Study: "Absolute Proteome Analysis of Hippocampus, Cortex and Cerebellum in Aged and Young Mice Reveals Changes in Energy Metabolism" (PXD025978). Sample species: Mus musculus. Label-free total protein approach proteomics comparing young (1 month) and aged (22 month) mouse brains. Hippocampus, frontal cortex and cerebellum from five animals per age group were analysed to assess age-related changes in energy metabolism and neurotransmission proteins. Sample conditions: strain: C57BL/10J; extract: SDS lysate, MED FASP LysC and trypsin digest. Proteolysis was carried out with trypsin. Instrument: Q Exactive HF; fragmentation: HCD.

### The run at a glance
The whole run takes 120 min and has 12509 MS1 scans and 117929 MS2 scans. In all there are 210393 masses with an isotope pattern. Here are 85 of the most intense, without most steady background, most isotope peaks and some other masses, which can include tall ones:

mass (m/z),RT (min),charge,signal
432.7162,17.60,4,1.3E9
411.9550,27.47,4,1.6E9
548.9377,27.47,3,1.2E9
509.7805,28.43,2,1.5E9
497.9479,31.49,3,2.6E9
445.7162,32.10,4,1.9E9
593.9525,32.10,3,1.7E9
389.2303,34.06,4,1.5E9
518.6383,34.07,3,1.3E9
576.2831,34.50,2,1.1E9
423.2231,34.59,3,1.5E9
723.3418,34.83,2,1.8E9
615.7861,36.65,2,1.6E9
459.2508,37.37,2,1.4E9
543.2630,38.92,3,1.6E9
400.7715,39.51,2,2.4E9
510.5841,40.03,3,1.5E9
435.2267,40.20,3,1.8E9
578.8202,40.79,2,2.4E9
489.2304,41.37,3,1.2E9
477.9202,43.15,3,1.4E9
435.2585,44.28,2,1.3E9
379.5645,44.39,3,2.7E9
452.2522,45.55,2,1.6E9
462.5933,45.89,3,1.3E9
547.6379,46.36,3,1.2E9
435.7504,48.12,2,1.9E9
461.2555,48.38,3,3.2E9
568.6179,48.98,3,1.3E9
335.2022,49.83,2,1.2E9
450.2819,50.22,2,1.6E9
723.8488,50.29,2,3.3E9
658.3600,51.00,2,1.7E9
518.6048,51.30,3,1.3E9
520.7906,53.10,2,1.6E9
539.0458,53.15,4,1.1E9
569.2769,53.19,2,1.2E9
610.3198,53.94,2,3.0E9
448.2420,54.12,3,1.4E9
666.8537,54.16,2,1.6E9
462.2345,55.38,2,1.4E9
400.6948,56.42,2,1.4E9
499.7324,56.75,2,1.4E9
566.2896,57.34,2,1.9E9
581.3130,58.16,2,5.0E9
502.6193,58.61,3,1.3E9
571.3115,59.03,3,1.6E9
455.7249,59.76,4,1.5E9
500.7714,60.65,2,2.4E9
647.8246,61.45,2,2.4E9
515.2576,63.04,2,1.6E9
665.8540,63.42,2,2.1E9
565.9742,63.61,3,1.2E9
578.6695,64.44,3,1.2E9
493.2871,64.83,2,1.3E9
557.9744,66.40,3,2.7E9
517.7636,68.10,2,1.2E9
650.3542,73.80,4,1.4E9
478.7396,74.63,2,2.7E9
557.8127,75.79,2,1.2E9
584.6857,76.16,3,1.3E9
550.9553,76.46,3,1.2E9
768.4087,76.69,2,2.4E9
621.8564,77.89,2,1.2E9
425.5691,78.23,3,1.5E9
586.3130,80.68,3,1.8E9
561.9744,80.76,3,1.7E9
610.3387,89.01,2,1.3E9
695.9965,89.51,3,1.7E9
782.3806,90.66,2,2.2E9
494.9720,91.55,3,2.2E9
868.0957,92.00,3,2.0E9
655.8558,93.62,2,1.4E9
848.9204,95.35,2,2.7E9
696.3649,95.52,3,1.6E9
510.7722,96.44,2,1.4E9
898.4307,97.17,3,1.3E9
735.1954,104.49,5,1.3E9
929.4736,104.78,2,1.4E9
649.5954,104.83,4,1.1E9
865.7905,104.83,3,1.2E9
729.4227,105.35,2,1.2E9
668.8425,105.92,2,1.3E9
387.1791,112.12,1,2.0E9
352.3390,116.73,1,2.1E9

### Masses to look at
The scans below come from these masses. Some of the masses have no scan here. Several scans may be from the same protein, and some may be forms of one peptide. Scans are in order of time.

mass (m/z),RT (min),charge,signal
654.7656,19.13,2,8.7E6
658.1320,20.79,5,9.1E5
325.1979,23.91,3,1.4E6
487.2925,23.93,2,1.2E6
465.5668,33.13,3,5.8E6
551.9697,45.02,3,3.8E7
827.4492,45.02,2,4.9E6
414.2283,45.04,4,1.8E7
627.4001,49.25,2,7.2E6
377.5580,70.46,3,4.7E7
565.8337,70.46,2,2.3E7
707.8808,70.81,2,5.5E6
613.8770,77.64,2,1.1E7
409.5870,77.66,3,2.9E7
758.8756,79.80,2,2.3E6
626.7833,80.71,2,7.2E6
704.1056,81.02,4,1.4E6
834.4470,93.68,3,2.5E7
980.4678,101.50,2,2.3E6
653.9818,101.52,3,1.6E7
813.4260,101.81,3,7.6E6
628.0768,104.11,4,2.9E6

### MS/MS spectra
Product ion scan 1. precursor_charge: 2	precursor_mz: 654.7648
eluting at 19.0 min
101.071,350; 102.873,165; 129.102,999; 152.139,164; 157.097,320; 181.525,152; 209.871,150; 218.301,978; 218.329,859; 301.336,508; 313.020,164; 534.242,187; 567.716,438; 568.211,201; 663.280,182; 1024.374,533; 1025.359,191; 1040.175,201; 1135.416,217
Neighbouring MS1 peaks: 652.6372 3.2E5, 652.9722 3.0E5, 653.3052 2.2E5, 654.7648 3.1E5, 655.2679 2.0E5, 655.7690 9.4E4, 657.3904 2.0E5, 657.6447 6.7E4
Matched peaks:
534.242 → y_4+
663.280 → y_5+
1024.374 → y_8+
157.097 → b_2+
1135.416 → y_9-NH3+
567.716 → y_9-H2O++
568.211 → y_9-NH3++
129.102 → a_2+
101.071 → immonium Q
Call: GVQCEEEEEEK
Reliability: probable

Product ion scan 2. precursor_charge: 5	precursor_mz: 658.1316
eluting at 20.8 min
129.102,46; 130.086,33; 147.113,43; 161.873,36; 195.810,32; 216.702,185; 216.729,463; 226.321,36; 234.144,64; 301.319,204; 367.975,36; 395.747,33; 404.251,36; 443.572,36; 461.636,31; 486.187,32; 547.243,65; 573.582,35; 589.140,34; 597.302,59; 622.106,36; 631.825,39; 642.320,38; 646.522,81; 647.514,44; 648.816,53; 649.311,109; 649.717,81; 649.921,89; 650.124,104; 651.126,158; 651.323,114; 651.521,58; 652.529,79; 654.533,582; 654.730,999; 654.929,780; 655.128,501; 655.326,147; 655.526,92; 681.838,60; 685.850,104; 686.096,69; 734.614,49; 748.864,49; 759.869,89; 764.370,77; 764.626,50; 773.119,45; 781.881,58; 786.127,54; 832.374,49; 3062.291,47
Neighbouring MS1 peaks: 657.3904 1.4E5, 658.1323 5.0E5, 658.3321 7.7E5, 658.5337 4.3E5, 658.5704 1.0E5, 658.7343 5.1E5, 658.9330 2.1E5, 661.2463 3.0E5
Matched peaks: no assignments
Call: none found

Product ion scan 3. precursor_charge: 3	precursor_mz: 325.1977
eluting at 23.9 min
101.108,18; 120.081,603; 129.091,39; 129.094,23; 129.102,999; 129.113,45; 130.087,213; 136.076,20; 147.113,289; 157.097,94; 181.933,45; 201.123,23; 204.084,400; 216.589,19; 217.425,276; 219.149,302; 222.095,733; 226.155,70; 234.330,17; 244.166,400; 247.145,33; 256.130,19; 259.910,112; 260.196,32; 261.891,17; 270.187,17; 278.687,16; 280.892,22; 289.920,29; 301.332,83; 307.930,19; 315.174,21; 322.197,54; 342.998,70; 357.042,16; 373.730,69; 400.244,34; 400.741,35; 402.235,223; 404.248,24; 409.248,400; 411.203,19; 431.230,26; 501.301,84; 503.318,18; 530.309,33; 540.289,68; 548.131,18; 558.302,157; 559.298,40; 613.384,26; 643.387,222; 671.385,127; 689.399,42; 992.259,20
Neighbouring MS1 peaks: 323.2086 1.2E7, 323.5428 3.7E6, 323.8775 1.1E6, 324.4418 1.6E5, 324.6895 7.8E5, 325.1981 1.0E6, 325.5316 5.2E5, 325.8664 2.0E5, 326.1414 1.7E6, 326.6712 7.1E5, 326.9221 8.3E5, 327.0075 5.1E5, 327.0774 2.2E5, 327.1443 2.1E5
Matched peaks:
147.113 → y_1+
260.196 → y_2+
404.248 → y_4+
503.318 → y_5+
373.730 → y_7++
409.248 → y_8++
157.097 → b_2+
130.087 → y_1-NH3+
400.244 → y_8-H2O++
129.102 → a_2+
101.108 → immonium K
129.113 → immonium R
Call: GVASRVGSLK
Reliability: secure

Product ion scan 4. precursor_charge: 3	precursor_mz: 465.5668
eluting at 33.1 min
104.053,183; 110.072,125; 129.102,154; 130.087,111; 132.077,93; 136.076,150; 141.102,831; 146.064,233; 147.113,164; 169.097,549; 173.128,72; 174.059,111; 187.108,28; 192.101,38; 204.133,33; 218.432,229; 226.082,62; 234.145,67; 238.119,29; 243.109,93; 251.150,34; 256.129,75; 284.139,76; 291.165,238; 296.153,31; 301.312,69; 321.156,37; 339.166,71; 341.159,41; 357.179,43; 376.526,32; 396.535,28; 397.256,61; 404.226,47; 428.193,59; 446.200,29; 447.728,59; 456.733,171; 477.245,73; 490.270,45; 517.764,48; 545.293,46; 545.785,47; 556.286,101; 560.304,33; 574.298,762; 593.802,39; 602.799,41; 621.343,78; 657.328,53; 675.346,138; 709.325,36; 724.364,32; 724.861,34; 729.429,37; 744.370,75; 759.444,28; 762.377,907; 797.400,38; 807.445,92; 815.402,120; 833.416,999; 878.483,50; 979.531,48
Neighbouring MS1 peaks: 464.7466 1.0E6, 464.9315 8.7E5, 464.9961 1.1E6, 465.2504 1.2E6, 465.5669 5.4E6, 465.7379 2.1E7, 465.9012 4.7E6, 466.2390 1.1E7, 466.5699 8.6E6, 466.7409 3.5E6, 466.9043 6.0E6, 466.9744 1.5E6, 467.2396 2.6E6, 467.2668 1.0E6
Matched peaks:
147.113 → y_1+
397.256 → y_3+
621.343 → y_5+
807.445 → y_7+
404.226 → y_7++
878.483 → y_8+
979.531 → y_9+
490.270 → y_9++
174.059 → b_1+
129.102 → y_1-H2O+
130.087 → y_1-NH3+
545.293 → y_10-H2O++
545.785 → y_10-NH3++
146.064 → a_1+
104.053 → immonium M
110.072 → immonium H
Call: [Acetyl]-MNQTASVSHHIK
Reliability: secure

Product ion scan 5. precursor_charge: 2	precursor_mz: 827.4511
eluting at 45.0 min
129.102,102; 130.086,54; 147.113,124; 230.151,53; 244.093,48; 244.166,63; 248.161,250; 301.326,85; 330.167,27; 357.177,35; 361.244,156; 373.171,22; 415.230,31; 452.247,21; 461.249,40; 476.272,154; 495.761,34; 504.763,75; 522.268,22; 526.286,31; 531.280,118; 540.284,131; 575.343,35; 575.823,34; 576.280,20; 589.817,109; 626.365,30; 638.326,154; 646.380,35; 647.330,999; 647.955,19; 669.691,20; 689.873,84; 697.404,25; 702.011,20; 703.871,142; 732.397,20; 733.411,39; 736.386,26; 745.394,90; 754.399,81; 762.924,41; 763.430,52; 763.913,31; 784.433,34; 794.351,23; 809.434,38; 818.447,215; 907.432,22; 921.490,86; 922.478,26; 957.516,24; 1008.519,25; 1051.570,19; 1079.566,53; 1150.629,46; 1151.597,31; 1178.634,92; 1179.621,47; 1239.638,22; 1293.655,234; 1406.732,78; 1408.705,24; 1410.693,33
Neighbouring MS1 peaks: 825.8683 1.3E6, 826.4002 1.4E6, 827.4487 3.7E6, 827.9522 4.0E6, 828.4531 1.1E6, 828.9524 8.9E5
Matched peaks:
147.113 → y_1+
248.161 → y_2+
361.244 → y_3+
476.272 → y_4+
575.343 → y_5+
646.380 → y_6+
733.411 → y_7+
762.924 → y_14++
244.093 → b_2+
357.177 → b_3+
626.365 → b_5+
697.404 → b_6+
784.433 → b_7+
921.490 → b_8+
461.249 → b_8++
1008.519 → b_9+
504.763 → b_9++
1079.566 → b_10+
540.284 → b_10++
1178.634 → b_11+
589.817 → b_11++
1293.655 → b_12+
647.330 → b_12++
1406.732 → b_13+
703.871 → b_13++
754.399 → b_14++
129.102 → y_1-H2O+
130.086 → y_1-NH3+
230.151 → y_2-H2O+
452.247 → b_4-H2O+
495.761 → b_9-H2O++
531.280 → b_10-H2O++
638.326 → b_12-H2O++
745.394 → b_14-H2O++
1051.570 → a_10+
1150.629 → a_11+
818.447 → p-H2O++
330.167 → internal-DIT
373.171 → internal-SAVD
763.430 → y_14++ M+1
Call: ENILRASHSAVDITK
Reliability: secure

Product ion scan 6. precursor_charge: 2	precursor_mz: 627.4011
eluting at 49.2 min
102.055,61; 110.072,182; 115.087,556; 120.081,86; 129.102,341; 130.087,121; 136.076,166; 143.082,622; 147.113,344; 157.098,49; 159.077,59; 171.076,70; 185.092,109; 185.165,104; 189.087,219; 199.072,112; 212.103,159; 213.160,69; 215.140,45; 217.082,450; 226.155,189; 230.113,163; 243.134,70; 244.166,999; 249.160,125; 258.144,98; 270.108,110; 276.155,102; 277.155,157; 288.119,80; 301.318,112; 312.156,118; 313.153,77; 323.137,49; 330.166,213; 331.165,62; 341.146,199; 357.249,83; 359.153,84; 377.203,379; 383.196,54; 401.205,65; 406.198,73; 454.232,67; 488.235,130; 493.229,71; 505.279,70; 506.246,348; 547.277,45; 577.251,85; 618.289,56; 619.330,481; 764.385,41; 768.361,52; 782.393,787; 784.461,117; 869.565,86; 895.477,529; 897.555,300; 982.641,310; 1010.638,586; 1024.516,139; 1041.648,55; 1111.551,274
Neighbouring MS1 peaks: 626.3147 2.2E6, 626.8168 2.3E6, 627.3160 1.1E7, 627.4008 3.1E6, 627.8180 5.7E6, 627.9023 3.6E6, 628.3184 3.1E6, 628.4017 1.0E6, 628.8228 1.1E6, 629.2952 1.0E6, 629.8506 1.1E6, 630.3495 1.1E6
Matched peaks:
147.113 → y_1+
244.166 → y_2+
357.249 → y_3+
243.134 → b_2+
897.555 → b_7+
1010.638 → b_8+
129.102 → y_1-H2O+
130.087 → y_1-NH3+
226.155 → y_2-H2O+
102.055 → a_1+
215.140 → a_2+
869.565 → a_7+
982.641 → a_8+
Call: [Acetyl]-SIKKLWVIPK
Reliability: outside chance

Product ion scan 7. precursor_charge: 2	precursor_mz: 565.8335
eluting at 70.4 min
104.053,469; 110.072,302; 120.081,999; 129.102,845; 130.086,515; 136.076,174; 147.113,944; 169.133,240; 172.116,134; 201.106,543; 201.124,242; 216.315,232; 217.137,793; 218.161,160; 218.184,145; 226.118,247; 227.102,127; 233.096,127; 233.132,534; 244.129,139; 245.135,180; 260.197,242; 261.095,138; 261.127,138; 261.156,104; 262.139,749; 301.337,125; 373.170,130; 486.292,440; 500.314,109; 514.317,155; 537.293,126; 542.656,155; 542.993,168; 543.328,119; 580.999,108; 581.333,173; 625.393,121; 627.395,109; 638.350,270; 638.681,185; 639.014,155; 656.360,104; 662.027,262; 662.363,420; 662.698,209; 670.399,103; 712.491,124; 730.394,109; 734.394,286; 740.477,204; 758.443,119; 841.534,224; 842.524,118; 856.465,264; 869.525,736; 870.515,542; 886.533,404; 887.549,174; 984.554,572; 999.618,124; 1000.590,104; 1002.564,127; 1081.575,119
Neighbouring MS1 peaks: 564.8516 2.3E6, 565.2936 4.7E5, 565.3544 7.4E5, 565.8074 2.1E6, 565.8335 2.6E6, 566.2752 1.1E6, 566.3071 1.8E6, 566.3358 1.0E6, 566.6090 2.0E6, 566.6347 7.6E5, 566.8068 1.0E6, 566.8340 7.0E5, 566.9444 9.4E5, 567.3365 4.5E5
Matched peaks:
147.113 → y_1+
262.139 → y_2+
886.533 → y_7+
999.618 → y_8+
500.314 → y_8++
245.135 → b_2+
514.317 → b_4+
627.395 → b_5+
740.477 → b_6+
869.525 → b_7+
984.554 → b_8+
129.102 → y_1-H2O+
130.086 → y_1-NH3+
244.129 → y_2-H2O+
373.170 → y_3-H2O+
217.137 → a_2+
712.491 → a_6+
841.534 → a_7+
104.053 → immonium M
Call: MILRLLEDK
Reliability: secure

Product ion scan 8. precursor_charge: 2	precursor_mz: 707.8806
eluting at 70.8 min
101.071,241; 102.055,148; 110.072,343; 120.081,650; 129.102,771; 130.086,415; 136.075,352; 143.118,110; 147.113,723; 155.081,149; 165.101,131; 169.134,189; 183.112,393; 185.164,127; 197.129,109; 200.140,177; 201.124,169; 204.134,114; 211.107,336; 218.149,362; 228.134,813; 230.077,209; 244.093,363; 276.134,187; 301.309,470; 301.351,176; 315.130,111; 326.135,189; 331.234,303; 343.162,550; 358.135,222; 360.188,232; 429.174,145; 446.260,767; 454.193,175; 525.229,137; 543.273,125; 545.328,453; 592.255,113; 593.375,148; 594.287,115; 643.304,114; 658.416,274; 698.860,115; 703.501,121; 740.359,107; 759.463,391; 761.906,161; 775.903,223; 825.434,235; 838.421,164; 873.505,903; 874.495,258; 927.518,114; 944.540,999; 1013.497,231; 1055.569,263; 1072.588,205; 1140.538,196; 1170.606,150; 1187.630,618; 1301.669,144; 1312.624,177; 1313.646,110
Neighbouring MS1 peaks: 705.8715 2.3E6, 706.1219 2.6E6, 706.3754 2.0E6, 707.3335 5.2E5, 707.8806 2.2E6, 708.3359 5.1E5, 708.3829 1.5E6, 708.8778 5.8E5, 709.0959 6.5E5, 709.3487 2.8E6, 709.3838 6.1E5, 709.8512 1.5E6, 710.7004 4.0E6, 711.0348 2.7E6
Matched peaks:
147.113 → y_1+
218.149 → y_2+
331.234 → y_3+
446.260 → y_4+
545.328 → y_5+
658.416 → y_6+
759.463 → y_7+
873.505 → y_8+
944.540 → y_9+
1187.630 → y_11+
1301.669 → y_12+
228.134 → b_2+
343.162 → b_3+
129.102 → y_1-H2O+
130.086 → y_1-NH3+
201.124 → y_2-NH3+
927.518 → y_9-NH3+
1055.569 → y_10-NH3+
1170.606 → y_11-NH3+
211.107 → b_2-NH3+
326.135 → b_3-NH3+
454.193 → b_4-NH3+
525.229 → b_5-NH3+
200.140 → a_2+
230.077 → internal-ND
244.093 → internal-DQ
315.130 → internal-DQA
358.135 → internal-NDQ
429.174 → internal-NDQA
101.071 → immonium Q
Call: LNDQANTLVDLAK
Reliability: secure

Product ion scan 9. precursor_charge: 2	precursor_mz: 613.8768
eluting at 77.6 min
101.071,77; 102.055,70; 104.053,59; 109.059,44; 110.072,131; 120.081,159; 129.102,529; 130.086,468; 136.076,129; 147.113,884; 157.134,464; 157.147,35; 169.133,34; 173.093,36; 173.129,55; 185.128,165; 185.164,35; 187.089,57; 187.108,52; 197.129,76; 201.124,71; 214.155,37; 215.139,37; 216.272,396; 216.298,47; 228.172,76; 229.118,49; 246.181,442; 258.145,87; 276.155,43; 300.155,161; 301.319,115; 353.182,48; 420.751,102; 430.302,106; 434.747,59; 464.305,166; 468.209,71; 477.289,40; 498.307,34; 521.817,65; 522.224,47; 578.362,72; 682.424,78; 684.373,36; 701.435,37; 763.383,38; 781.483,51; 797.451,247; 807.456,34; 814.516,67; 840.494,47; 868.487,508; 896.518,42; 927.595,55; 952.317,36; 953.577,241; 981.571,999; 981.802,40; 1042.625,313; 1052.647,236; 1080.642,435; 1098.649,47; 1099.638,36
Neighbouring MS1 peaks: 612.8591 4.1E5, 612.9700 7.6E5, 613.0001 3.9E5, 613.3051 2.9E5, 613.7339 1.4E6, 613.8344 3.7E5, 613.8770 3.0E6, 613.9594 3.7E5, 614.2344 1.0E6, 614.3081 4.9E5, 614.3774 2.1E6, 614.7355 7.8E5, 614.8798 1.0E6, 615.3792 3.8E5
Matched peaks:
147.113 → y_1+
246.181 → y_2+
430.302 → y_4+
701.435 → y_6+
814.516 → y_7+
927.595 → y_8+
464.305 → y_8++
1042.625 → y_9+
521.817 → y_9++
578.362 → y_10++
185.128 → b_2+
300.155 → b_3+
682.424 → b_6+
797.451 → b_7+
868.487 → b_8+
434.747 → b_8++
981.571 → b_9+
1080.642 → b_10+
129.102 → y_1-H2O+
130.086 → y_1-NH3+
228.172 → y_2-H2O+
157.134 → a_2+
840.494 → a_8+
953.577 → a_9+
1052.647 → a_10+
201.124 → internal-ID-CO
229.118 → internal-ID
Call: AIDLLRDAIVK
Reliability: secure

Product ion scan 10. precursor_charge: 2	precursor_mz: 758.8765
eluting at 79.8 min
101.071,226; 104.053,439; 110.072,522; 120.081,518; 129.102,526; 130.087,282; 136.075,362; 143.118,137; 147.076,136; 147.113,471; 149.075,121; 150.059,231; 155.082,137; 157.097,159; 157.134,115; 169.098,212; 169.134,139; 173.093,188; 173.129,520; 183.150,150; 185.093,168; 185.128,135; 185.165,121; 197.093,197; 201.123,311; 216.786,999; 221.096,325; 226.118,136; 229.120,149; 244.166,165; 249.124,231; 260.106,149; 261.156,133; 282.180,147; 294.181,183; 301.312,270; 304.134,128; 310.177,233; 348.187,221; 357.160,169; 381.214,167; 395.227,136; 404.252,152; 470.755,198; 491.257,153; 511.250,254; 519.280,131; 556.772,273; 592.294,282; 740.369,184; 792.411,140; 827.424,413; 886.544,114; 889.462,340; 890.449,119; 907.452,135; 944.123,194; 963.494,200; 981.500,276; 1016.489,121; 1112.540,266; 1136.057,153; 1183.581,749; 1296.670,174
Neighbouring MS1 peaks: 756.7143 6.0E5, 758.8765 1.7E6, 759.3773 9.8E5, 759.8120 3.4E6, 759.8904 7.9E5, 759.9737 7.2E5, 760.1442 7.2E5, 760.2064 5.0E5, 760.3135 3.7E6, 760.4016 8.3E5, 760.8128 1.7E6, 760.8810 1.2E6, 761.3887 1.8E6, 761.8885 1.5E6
Matched peaks:
150.059 → y_1+
221.096 → y_2+
229.120 → b_2+
827.424 → b_7+
981.500 → b_9+
491.257 → b_9++
1112.540 → b_10+
556.772 → b_10++
1183.581 → b_11+
592.294 → b_11++
1296.670 → b_12+
907.452 → b_8-NH3+
963.494 → b_9-H2O+
201.123 → a_2+
226.118 → internal-APG
260.106 → internal-GMA
357.160 → internal-APGM
104.053 → immonium M
Call: EVIEREAPGMALAM
Reliability: secure

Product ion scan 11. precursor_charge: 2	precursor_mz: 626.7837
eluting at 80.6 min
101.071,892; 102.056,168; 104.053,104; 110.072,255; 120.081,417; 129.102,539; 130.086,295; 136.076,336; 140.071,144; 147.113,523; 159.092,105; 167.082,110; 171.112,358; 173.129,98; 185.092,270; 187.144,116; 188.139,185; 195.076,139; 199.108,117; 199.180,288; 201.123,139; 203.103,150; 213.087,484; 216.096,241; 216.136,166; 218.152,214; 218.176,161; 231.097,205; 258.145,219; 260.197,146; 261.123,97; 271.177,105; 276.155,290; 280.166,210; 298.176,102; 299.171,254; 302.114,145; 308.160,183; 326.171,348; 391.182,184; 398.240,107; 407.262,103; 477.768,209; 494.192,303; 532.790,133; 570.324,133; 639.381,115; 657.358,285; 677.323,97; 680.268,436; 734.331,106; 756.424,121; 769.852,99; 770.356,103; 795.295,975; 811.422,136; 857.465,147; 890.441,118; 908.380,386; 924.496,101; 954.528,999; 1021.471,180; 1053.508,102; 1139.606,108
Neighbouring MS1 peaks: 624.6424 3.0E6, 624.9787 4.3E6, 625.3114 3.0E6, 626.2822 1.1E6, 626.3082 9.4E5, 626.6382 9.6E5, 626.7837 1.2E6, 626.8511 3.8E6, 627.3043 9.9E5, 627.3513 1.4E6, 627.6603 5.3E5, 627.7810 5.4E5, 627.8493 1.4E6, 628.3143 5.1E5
Matched peaks:
147.113 → y_1+
276.155 → y_2+
391.182 → y_3+
494.192 → y_4+
680.268 → y_5+
795.295 → y_6+
908.380 → y_7+
1021.471 → y_8+
231.097 → b_2+
129.102 → y_1-H2O+
130.086 → y_1-NH3+
258.145 → y_2-H2O+
213.087 → b_2-H2O+
326.171 → b_3-H2O+
102.056 → a_1+
203.103 → a_2+
159.092 → immonium W
Call: ETLIDWCDEK picked at isotope +1
Reliability: secure

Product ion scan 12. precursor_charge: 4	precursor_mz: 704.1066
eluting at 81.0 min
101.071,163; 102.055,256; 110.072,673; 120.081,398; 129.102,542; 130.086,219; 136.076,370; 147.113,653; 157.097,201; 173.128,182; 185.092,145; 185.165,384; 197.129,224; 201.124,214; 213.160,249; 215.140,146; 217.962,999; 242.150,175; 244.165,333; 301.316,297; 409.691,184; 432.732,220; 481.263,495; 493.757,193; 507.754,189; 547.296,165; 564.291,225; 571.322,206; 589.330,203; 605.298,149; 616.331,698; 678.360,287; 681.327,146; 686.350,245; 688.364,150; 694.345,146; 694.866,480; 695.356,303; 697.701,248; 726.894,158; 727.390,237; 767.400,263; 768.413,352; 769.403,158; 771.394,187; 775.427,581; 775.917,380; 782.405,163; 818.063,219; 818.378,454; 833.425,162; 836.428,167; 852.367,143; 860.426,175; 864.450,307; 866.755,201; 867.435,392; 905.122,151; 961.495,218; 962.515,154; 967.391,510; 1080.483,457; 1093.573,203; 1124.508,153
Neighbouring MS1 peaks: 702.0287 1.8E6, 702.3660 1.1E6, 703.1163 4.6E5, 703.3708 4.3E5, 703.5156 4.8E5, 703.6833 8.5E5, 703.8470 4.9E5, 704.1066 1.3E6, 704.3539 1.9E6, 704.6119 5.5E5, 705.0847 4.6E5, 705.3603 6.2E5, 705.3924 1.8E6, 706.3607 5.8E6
Matched peaks:
147.113 → y_1+
767.400 → y_7+
864.450 → y_8+
432.732 → y_8++
961.495 → y_9+
481.263 → y_9++
678.360 → y_13++
726.894 → y_14++
775.427 → y_15++
616.331 → y_18+++
697.701 → y_20+++
852.367 → b_7+
967.391 → b_8+
1080.483 → b_9+
681.327 → b_12++
129.102 → y_1-H2O+
130.086 → y_1-NH3+
1093.573 → y_21-H2O++
102.055 → a_1+
201.124 → a_2+
589.330 → internal-PPPPLS
110.072 → immonium H
727.390 → y_14++ M+1
Call: EVHDELEDLPSPPPPLSPPPTTSPHK
Reliability: probable

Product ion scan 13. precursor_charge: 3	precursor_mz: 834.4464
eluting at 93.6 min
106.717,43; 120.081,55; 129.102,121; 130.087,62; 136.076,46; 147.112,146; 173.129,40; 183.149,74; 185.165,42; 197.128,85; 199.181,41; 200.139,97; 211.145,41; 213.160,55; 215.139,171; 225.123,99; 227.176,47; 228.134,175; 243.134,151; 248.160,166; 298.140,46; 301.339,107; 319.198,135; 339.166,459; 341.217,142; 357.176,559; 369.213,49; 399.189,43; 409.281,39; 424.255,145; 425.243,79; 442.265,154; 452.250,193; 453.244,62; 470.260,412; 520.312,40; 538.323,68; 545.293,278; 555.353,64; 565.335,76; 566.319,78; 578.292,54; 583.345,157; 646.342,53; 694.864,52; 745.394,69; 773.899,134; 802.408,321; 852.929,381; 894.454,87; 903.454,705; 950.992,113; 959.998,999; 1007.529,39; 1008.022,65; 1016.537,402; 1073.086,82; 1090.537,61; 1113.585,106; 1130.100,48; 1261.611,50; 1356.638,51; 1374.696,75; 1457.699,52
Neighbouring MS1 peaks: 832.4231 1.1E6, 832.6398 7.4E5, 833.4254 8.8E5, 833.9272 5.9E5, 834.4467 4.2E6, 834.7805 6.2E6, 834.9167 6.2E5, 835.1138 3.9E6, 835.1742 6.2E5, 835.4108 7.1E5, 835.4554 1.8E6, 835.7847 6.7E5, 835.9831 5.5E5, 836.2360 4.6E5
Matched peaks:
147.112 → y_1+
248.160 → y_2+
319.198 → y_3+
545.293 → y_5+
646.342 → y_6+
1016.537 → y_9+
1113.585 → y_10+
694.864 → y_13++
773.899 → y_15++
802.408 → y_16++
852.929 → y_17++
903.454 → y_18++
959.998 → y_19++
1073.086 → y_21++
1130.100 → y_22++
243.134 → b_2+
357.176 → b_3+
470.260 → b_4+
583.345 → b_5+
129.102 → y_1-H2O+
130.087 → y_1-NH3+
894.454 → y_18-H2O++
950.992 → y_19-H2O++
1007.529 → y_20-H2O++
1008.022 → y_20-NH3++
225.123 → b_2-H2O+
339.166 → b_3-H2O+
452.250 → b_4-H2O+
565.335 → b_5-H2O+
566.319 → b_5-NH3+
215.139 → a_2+
442.265 → a_4+
555.353 → a_5+
199.181 → internal-LI-CO
200.139 → internal-LN-CO
227.176 → internal-LI
228.134 → internal-LN
298.140 → internal-PEA
341.217 → internal-LNL
399.189 → internal-TPEA
120.081 → immonium F
Call: ELNLILTTGGTGFAPRDVTPEATK
Reliability: secure

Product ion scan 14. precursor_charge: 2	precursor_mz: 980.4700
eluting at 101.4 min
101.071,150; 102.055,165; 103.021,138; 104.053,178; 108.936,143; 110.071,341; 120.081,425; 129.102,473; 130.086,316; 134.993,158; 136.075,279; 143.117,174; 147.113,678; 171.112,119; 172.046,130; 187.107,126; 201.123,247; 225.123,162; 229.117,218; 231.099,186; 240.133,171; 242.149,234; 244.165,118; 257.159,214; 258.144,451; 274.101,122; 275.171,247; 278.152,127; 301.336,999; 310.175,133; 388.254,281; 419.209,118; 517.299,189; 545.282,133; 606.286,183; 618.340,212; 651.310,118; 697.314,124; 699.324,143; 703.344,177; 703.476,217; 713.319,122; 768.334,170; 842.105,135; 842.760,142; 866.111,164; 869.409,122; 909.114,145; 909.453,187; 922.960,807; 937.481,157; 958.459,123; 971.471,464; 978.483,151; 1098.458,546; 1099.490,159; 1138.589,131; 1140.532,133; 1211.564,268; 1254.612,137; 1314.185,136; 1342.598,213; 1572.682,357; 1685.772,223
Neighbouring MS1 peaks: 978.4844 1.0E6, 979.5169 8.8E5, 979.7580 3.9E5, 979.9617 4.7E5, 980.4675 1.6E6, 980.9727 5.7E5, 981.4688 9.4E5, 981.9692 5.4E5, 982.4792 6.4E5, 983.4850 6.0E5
Matched peaks:
147.113 → y_1+
275.171 → y_2+
388.254 → y_3+
517.299 → y_4+
618.340 → y_5+
922.960 → y_15++
419.209 → b_3+
697.314 → b_5+
869.409 → b_7+
1098.458 → b_9+
1211.564 → b_10+
606.286 → b_10++
1342.598 → b_11+
1572.682 → b_13+
1685.772 → b_14+
129.102 → y_1-H2O+
130.086 → y_1-NH3+
257.159 → y_2-H2O+
258.144 → y_2-NH3+
713.319 → b_12-H2O++
971.471 → p-H2O++
201.123 → internal-DL-CO
229.117 → internal-DL
231.099 → internal-TE
242.149 → internal-LQ
101.071 → immonium Q
102.055 → immonium E
104.053 → immonium M
120.081 → immonium F
Call: DFRFMATNDLMTELQK
Reliability: secure

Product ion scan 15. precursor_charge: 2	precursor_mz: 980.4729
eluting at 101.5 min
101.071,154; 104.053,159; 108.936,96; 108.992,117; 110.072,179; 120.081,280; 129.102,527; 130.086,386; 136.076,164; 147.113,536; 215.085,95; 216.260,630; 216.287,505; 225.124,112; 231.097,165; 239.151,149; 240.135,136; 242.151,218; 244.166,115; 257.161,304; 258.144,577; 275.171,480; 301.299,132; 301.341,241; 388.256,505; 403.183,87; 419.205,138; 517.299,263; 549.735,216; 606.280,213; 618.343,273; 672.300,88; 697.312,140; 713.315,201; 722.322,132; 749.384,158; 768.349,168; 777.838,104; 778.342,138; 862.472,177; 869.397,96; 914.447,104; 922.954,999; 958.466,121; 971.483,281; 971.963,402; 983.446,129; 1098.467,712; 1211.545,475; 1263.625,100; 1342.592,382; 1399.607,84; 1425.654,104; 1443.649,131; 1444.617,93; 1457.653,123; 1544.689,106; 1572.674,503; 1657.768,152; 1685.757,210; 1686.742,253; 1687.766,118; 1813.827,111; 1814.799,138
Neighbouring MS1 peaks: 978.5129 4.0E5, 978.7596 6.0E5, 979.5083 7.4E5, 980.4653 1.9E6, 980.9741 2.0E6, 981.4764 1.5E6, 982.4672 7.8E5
The same precursor as scan 14 and at about the same time. The peaks in common include scan 14's b_13+, b_14+, y_1+, y_2+, y_3+, y_4+, y_5+ and y_15++.
Matched peaks:
147.113 → y_1+
275.171 → y_2+
388.256 → y_3+
517.299 → y_4+
618.343 → y_5+
749.384 → y_6+
862.472 → y_7+
1263.625 → y_11+
922.954 → y_15++
419.205 → b_3+
697.312 → b_5+
768.349 → b_6+
869.397 → b_7+
983.446 → b_8+
1098.467 → b_9+
549.735 → b_9++
1211.545 → b_10+
606.280 → b_10++
1342.592 → b_11+
1443.649 → b_12+
722.322 → b_12++
1572.674 → b_13+
1685.757 → b_14+
1813.827 → b_15+
129.102 → y_1-H2O+
130.086 → y_1-NH3+
257.161 → y_2-H2O+
258.144 → y_2-NH3+
914.447 → y_15-NH3++
713.315 → b_12-H2O++
777.838 → b_13-H2O++
1544.689 → a_13+
1657.768 → a_14+
971.963 → p-NH3++
231.097 → internal-TE
242.151 → internal-LQ
101.071 → immonium Q
104.053 → immonium M
120.081 → immonium F
778.342 → b_13-H2O++ M+1
Call: DFRFMATNDLMTELQK
Reliability: secure

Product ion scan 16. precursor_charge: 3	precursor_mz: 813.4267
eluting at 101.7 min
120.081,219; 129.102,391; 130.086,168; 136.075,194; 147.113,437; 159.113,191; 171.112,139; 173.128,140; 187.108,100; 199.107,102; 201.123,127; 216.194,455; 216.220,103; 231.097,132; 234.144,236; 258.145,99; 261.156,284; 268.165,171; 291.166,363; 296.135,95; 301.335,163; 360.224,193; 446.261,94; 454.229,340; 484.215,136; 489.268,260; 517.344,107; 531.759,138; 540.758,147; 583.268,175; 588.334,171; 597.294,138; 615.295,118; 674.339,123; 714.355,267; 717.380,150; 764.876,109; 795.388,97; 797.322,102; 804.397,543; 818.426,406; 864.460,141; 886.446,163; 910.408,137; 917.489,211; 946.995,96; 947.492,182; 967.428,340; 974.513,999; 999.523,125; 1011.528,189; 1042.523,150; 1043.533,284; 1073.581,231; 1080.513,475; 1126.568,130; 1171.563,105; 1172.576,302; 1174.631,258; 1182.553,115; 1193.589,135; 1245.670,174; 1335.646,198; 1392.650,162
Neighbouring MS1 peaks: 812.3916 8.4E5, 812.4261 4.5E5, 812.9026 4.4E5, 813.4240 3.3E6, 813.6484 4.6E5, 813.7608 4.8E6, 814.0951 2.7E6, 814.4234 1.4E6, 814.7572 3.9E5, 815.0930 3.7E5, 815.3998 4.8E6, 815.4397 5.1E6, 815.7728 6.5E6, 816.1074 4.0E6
Matched peaks:
147.113 → y_1+
261.156 → y_2+
360.224 → y_3+
489.268 → y_4+
588.334 → y_5+
717.380 → y_6+
818.426 → y_7+
917.489 → y_8+
974.513 → y_9+
1073.581 → y_10+
1174.631 → y_11+
1245.670 → y_12+
296.135 → b_3+
797.322 → b_8+
910.408 → b_9+
967.428 → b_10+
484.215 → b_10++
1080.513 → b_11+
540.758 → b_11++
1193.589 → b_12+
129.102 → y_1-H2O+
130.086 → y_1-NH3+
531.759 → b_11-H2O++
674.339 → b_14-H2O++
171.112 → internal-IG
173.128 → internal-TV-CO
201.123 → internal-TV
231.097 → internal-TE
258.145 → internal-TVG
Call: GTHMGPSEIGLLATVGVTEVEVNK
Reliability: secure

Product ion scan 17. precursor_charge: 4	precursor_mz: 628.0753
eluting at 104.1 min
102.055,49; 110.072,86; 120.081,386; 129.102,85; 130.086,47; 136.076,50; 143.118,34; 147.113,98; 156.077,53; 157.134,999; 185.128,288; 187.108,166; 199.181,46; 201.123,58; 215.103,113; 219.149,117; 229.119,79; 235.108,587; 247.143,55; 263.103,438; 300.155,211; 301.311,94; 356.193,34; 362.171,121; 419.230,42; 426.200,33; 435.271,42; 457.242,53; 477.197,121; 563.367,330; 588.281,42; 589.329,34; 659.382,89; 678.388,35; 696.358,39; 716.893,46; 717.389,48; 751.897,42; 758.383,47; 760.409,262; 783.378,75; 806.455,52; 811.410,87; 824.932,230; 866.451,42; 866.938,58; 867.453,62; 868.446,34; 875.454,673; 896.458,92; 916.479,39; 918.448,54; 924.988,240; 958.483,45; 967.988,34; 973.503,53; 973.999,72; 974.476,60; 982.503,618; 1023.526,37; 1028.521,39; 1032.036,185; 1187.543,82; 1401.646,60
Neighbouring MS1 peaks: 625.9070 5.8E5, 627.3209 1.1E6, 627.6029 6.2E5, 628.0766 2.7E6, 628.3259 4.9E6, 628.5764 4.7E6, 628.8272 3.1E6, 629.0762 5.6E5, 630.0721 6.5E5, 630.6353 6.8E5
Matched peaks:
147.113 → y_1+
563.367 → y_4+
678.388 → y_5+
806.455 → y_6+
716.893 → y_11++
760.409 → y_12++
824.932 → y_13++
875.454 → y_14++
924.988 → y_15++
982.503 → y_16++
1032.036 → y_17++
185.128 → b_2+
300.155 → b_3+
129.102 → y_1-H2O+
130.086 → y_1-NH3+
751.897 → y_12-NH3++
866.451 → y_14-H2O++
866.938 → y_14-NH3++
916.479 → y_15-NH3++
973.503 → y_16-H2O++
1023.526 → y_17-NH3++
157.134 → a_2+
187.108 → internal-VD-CO
201.123 → internal-VT
215.103 → internal-VD
219.149 → internal-FV-CO
229.119 → internal-ID
235.108 → internal-DF-CO
247.143 → internal-FV
263.103 → internal-DF
362.171 → internal-DFV
477.197 → internal-DFVD
102.055 → immonium E
120.081 → immonium F
717.389 → y_11++ M+1
973.999 → y_16-H2O++ M+1
Call: AIDFVDVTESNARWVQDFRLK
Reliability: secure

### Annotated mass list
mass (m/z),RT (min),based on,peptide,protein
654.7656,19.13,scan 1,GVQCEEEEEEK,Gphn
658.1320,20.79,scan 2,unknown,-
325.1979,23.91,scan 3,GVASRVGSLK,Gphn
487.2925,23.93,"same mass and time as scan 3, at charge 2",GVASRVGSLK,Gphn
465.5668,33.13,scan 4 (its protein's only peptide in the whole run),[Acetyl]-MNQTASVSHHIK,Dpp10 (rests on one peptide)
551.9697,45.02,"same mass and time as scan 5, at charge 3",ENILRASHSAVDITK,Gphn
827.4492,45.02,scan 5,ENILRASHSAVDITK,Gphn
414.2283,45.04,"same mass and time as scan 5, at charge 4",ENILRASHSAVDITK,Gphn
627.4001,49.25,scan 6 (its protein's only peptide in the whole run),[Acetyl]-SIKKLWVIPK (only a guess),"EG546282 protein (Q497S0), if the peptide is right (rests on one peptide)"
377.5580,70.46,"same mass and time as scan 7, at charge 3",MILRLLEDK,Cand1
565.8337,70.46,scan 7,MILRLLEDK,Cand1
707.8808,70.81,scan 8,LNDQANTLVDLAK,Kcnn2
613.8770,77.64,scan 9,AIDLLRDAIVK,Gphn
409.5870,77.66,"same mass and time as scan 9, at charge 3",AIDLLRDAIVK,Gphn
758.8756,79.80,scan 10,EVIEREAPGMALAM,Gphn
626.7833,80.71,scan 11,ETLIDWCDEK picked at isotope +1,Gphn
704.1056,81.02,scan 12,EVHDELEDLPSPPPPLSPPPTTSPHK,Gphn
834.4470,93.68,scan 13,ELNLILTTGGTGFAPRDVTPEATK,Gphn
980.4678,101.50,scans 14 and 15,DFRFMATNDLMTELQK,Cand1
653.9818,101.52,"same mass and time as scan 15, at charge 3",DFRFMATNDLMTELQK,Cand1
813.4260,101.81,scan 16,GTHMGPSEIGLLATVGVTEVEVNK,Gphn
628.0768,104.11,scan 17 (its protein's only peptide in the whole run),AIDFVDVTESNARWVQDFRLK,Gatd1 (rests on one peptide)

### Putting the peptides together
- Scans 1, 3, 5, 9, 10, 11, 12, 13 and 16: 9 peptides of Gephyrin (Gphn, Q8BUV3). These scans cover residues 68-115, 165-175, 178-203, 209-219, 298-307, 330-344 and 507-530 of its 769 residues.
- Scans 7, 14 and 15: 2 peptides of Cullin-associated NEDD8-dissociated protein 1 (Cand1, Q6ZQ38). These scans cover residues 21-36 and 52-60 of its 1230 residues.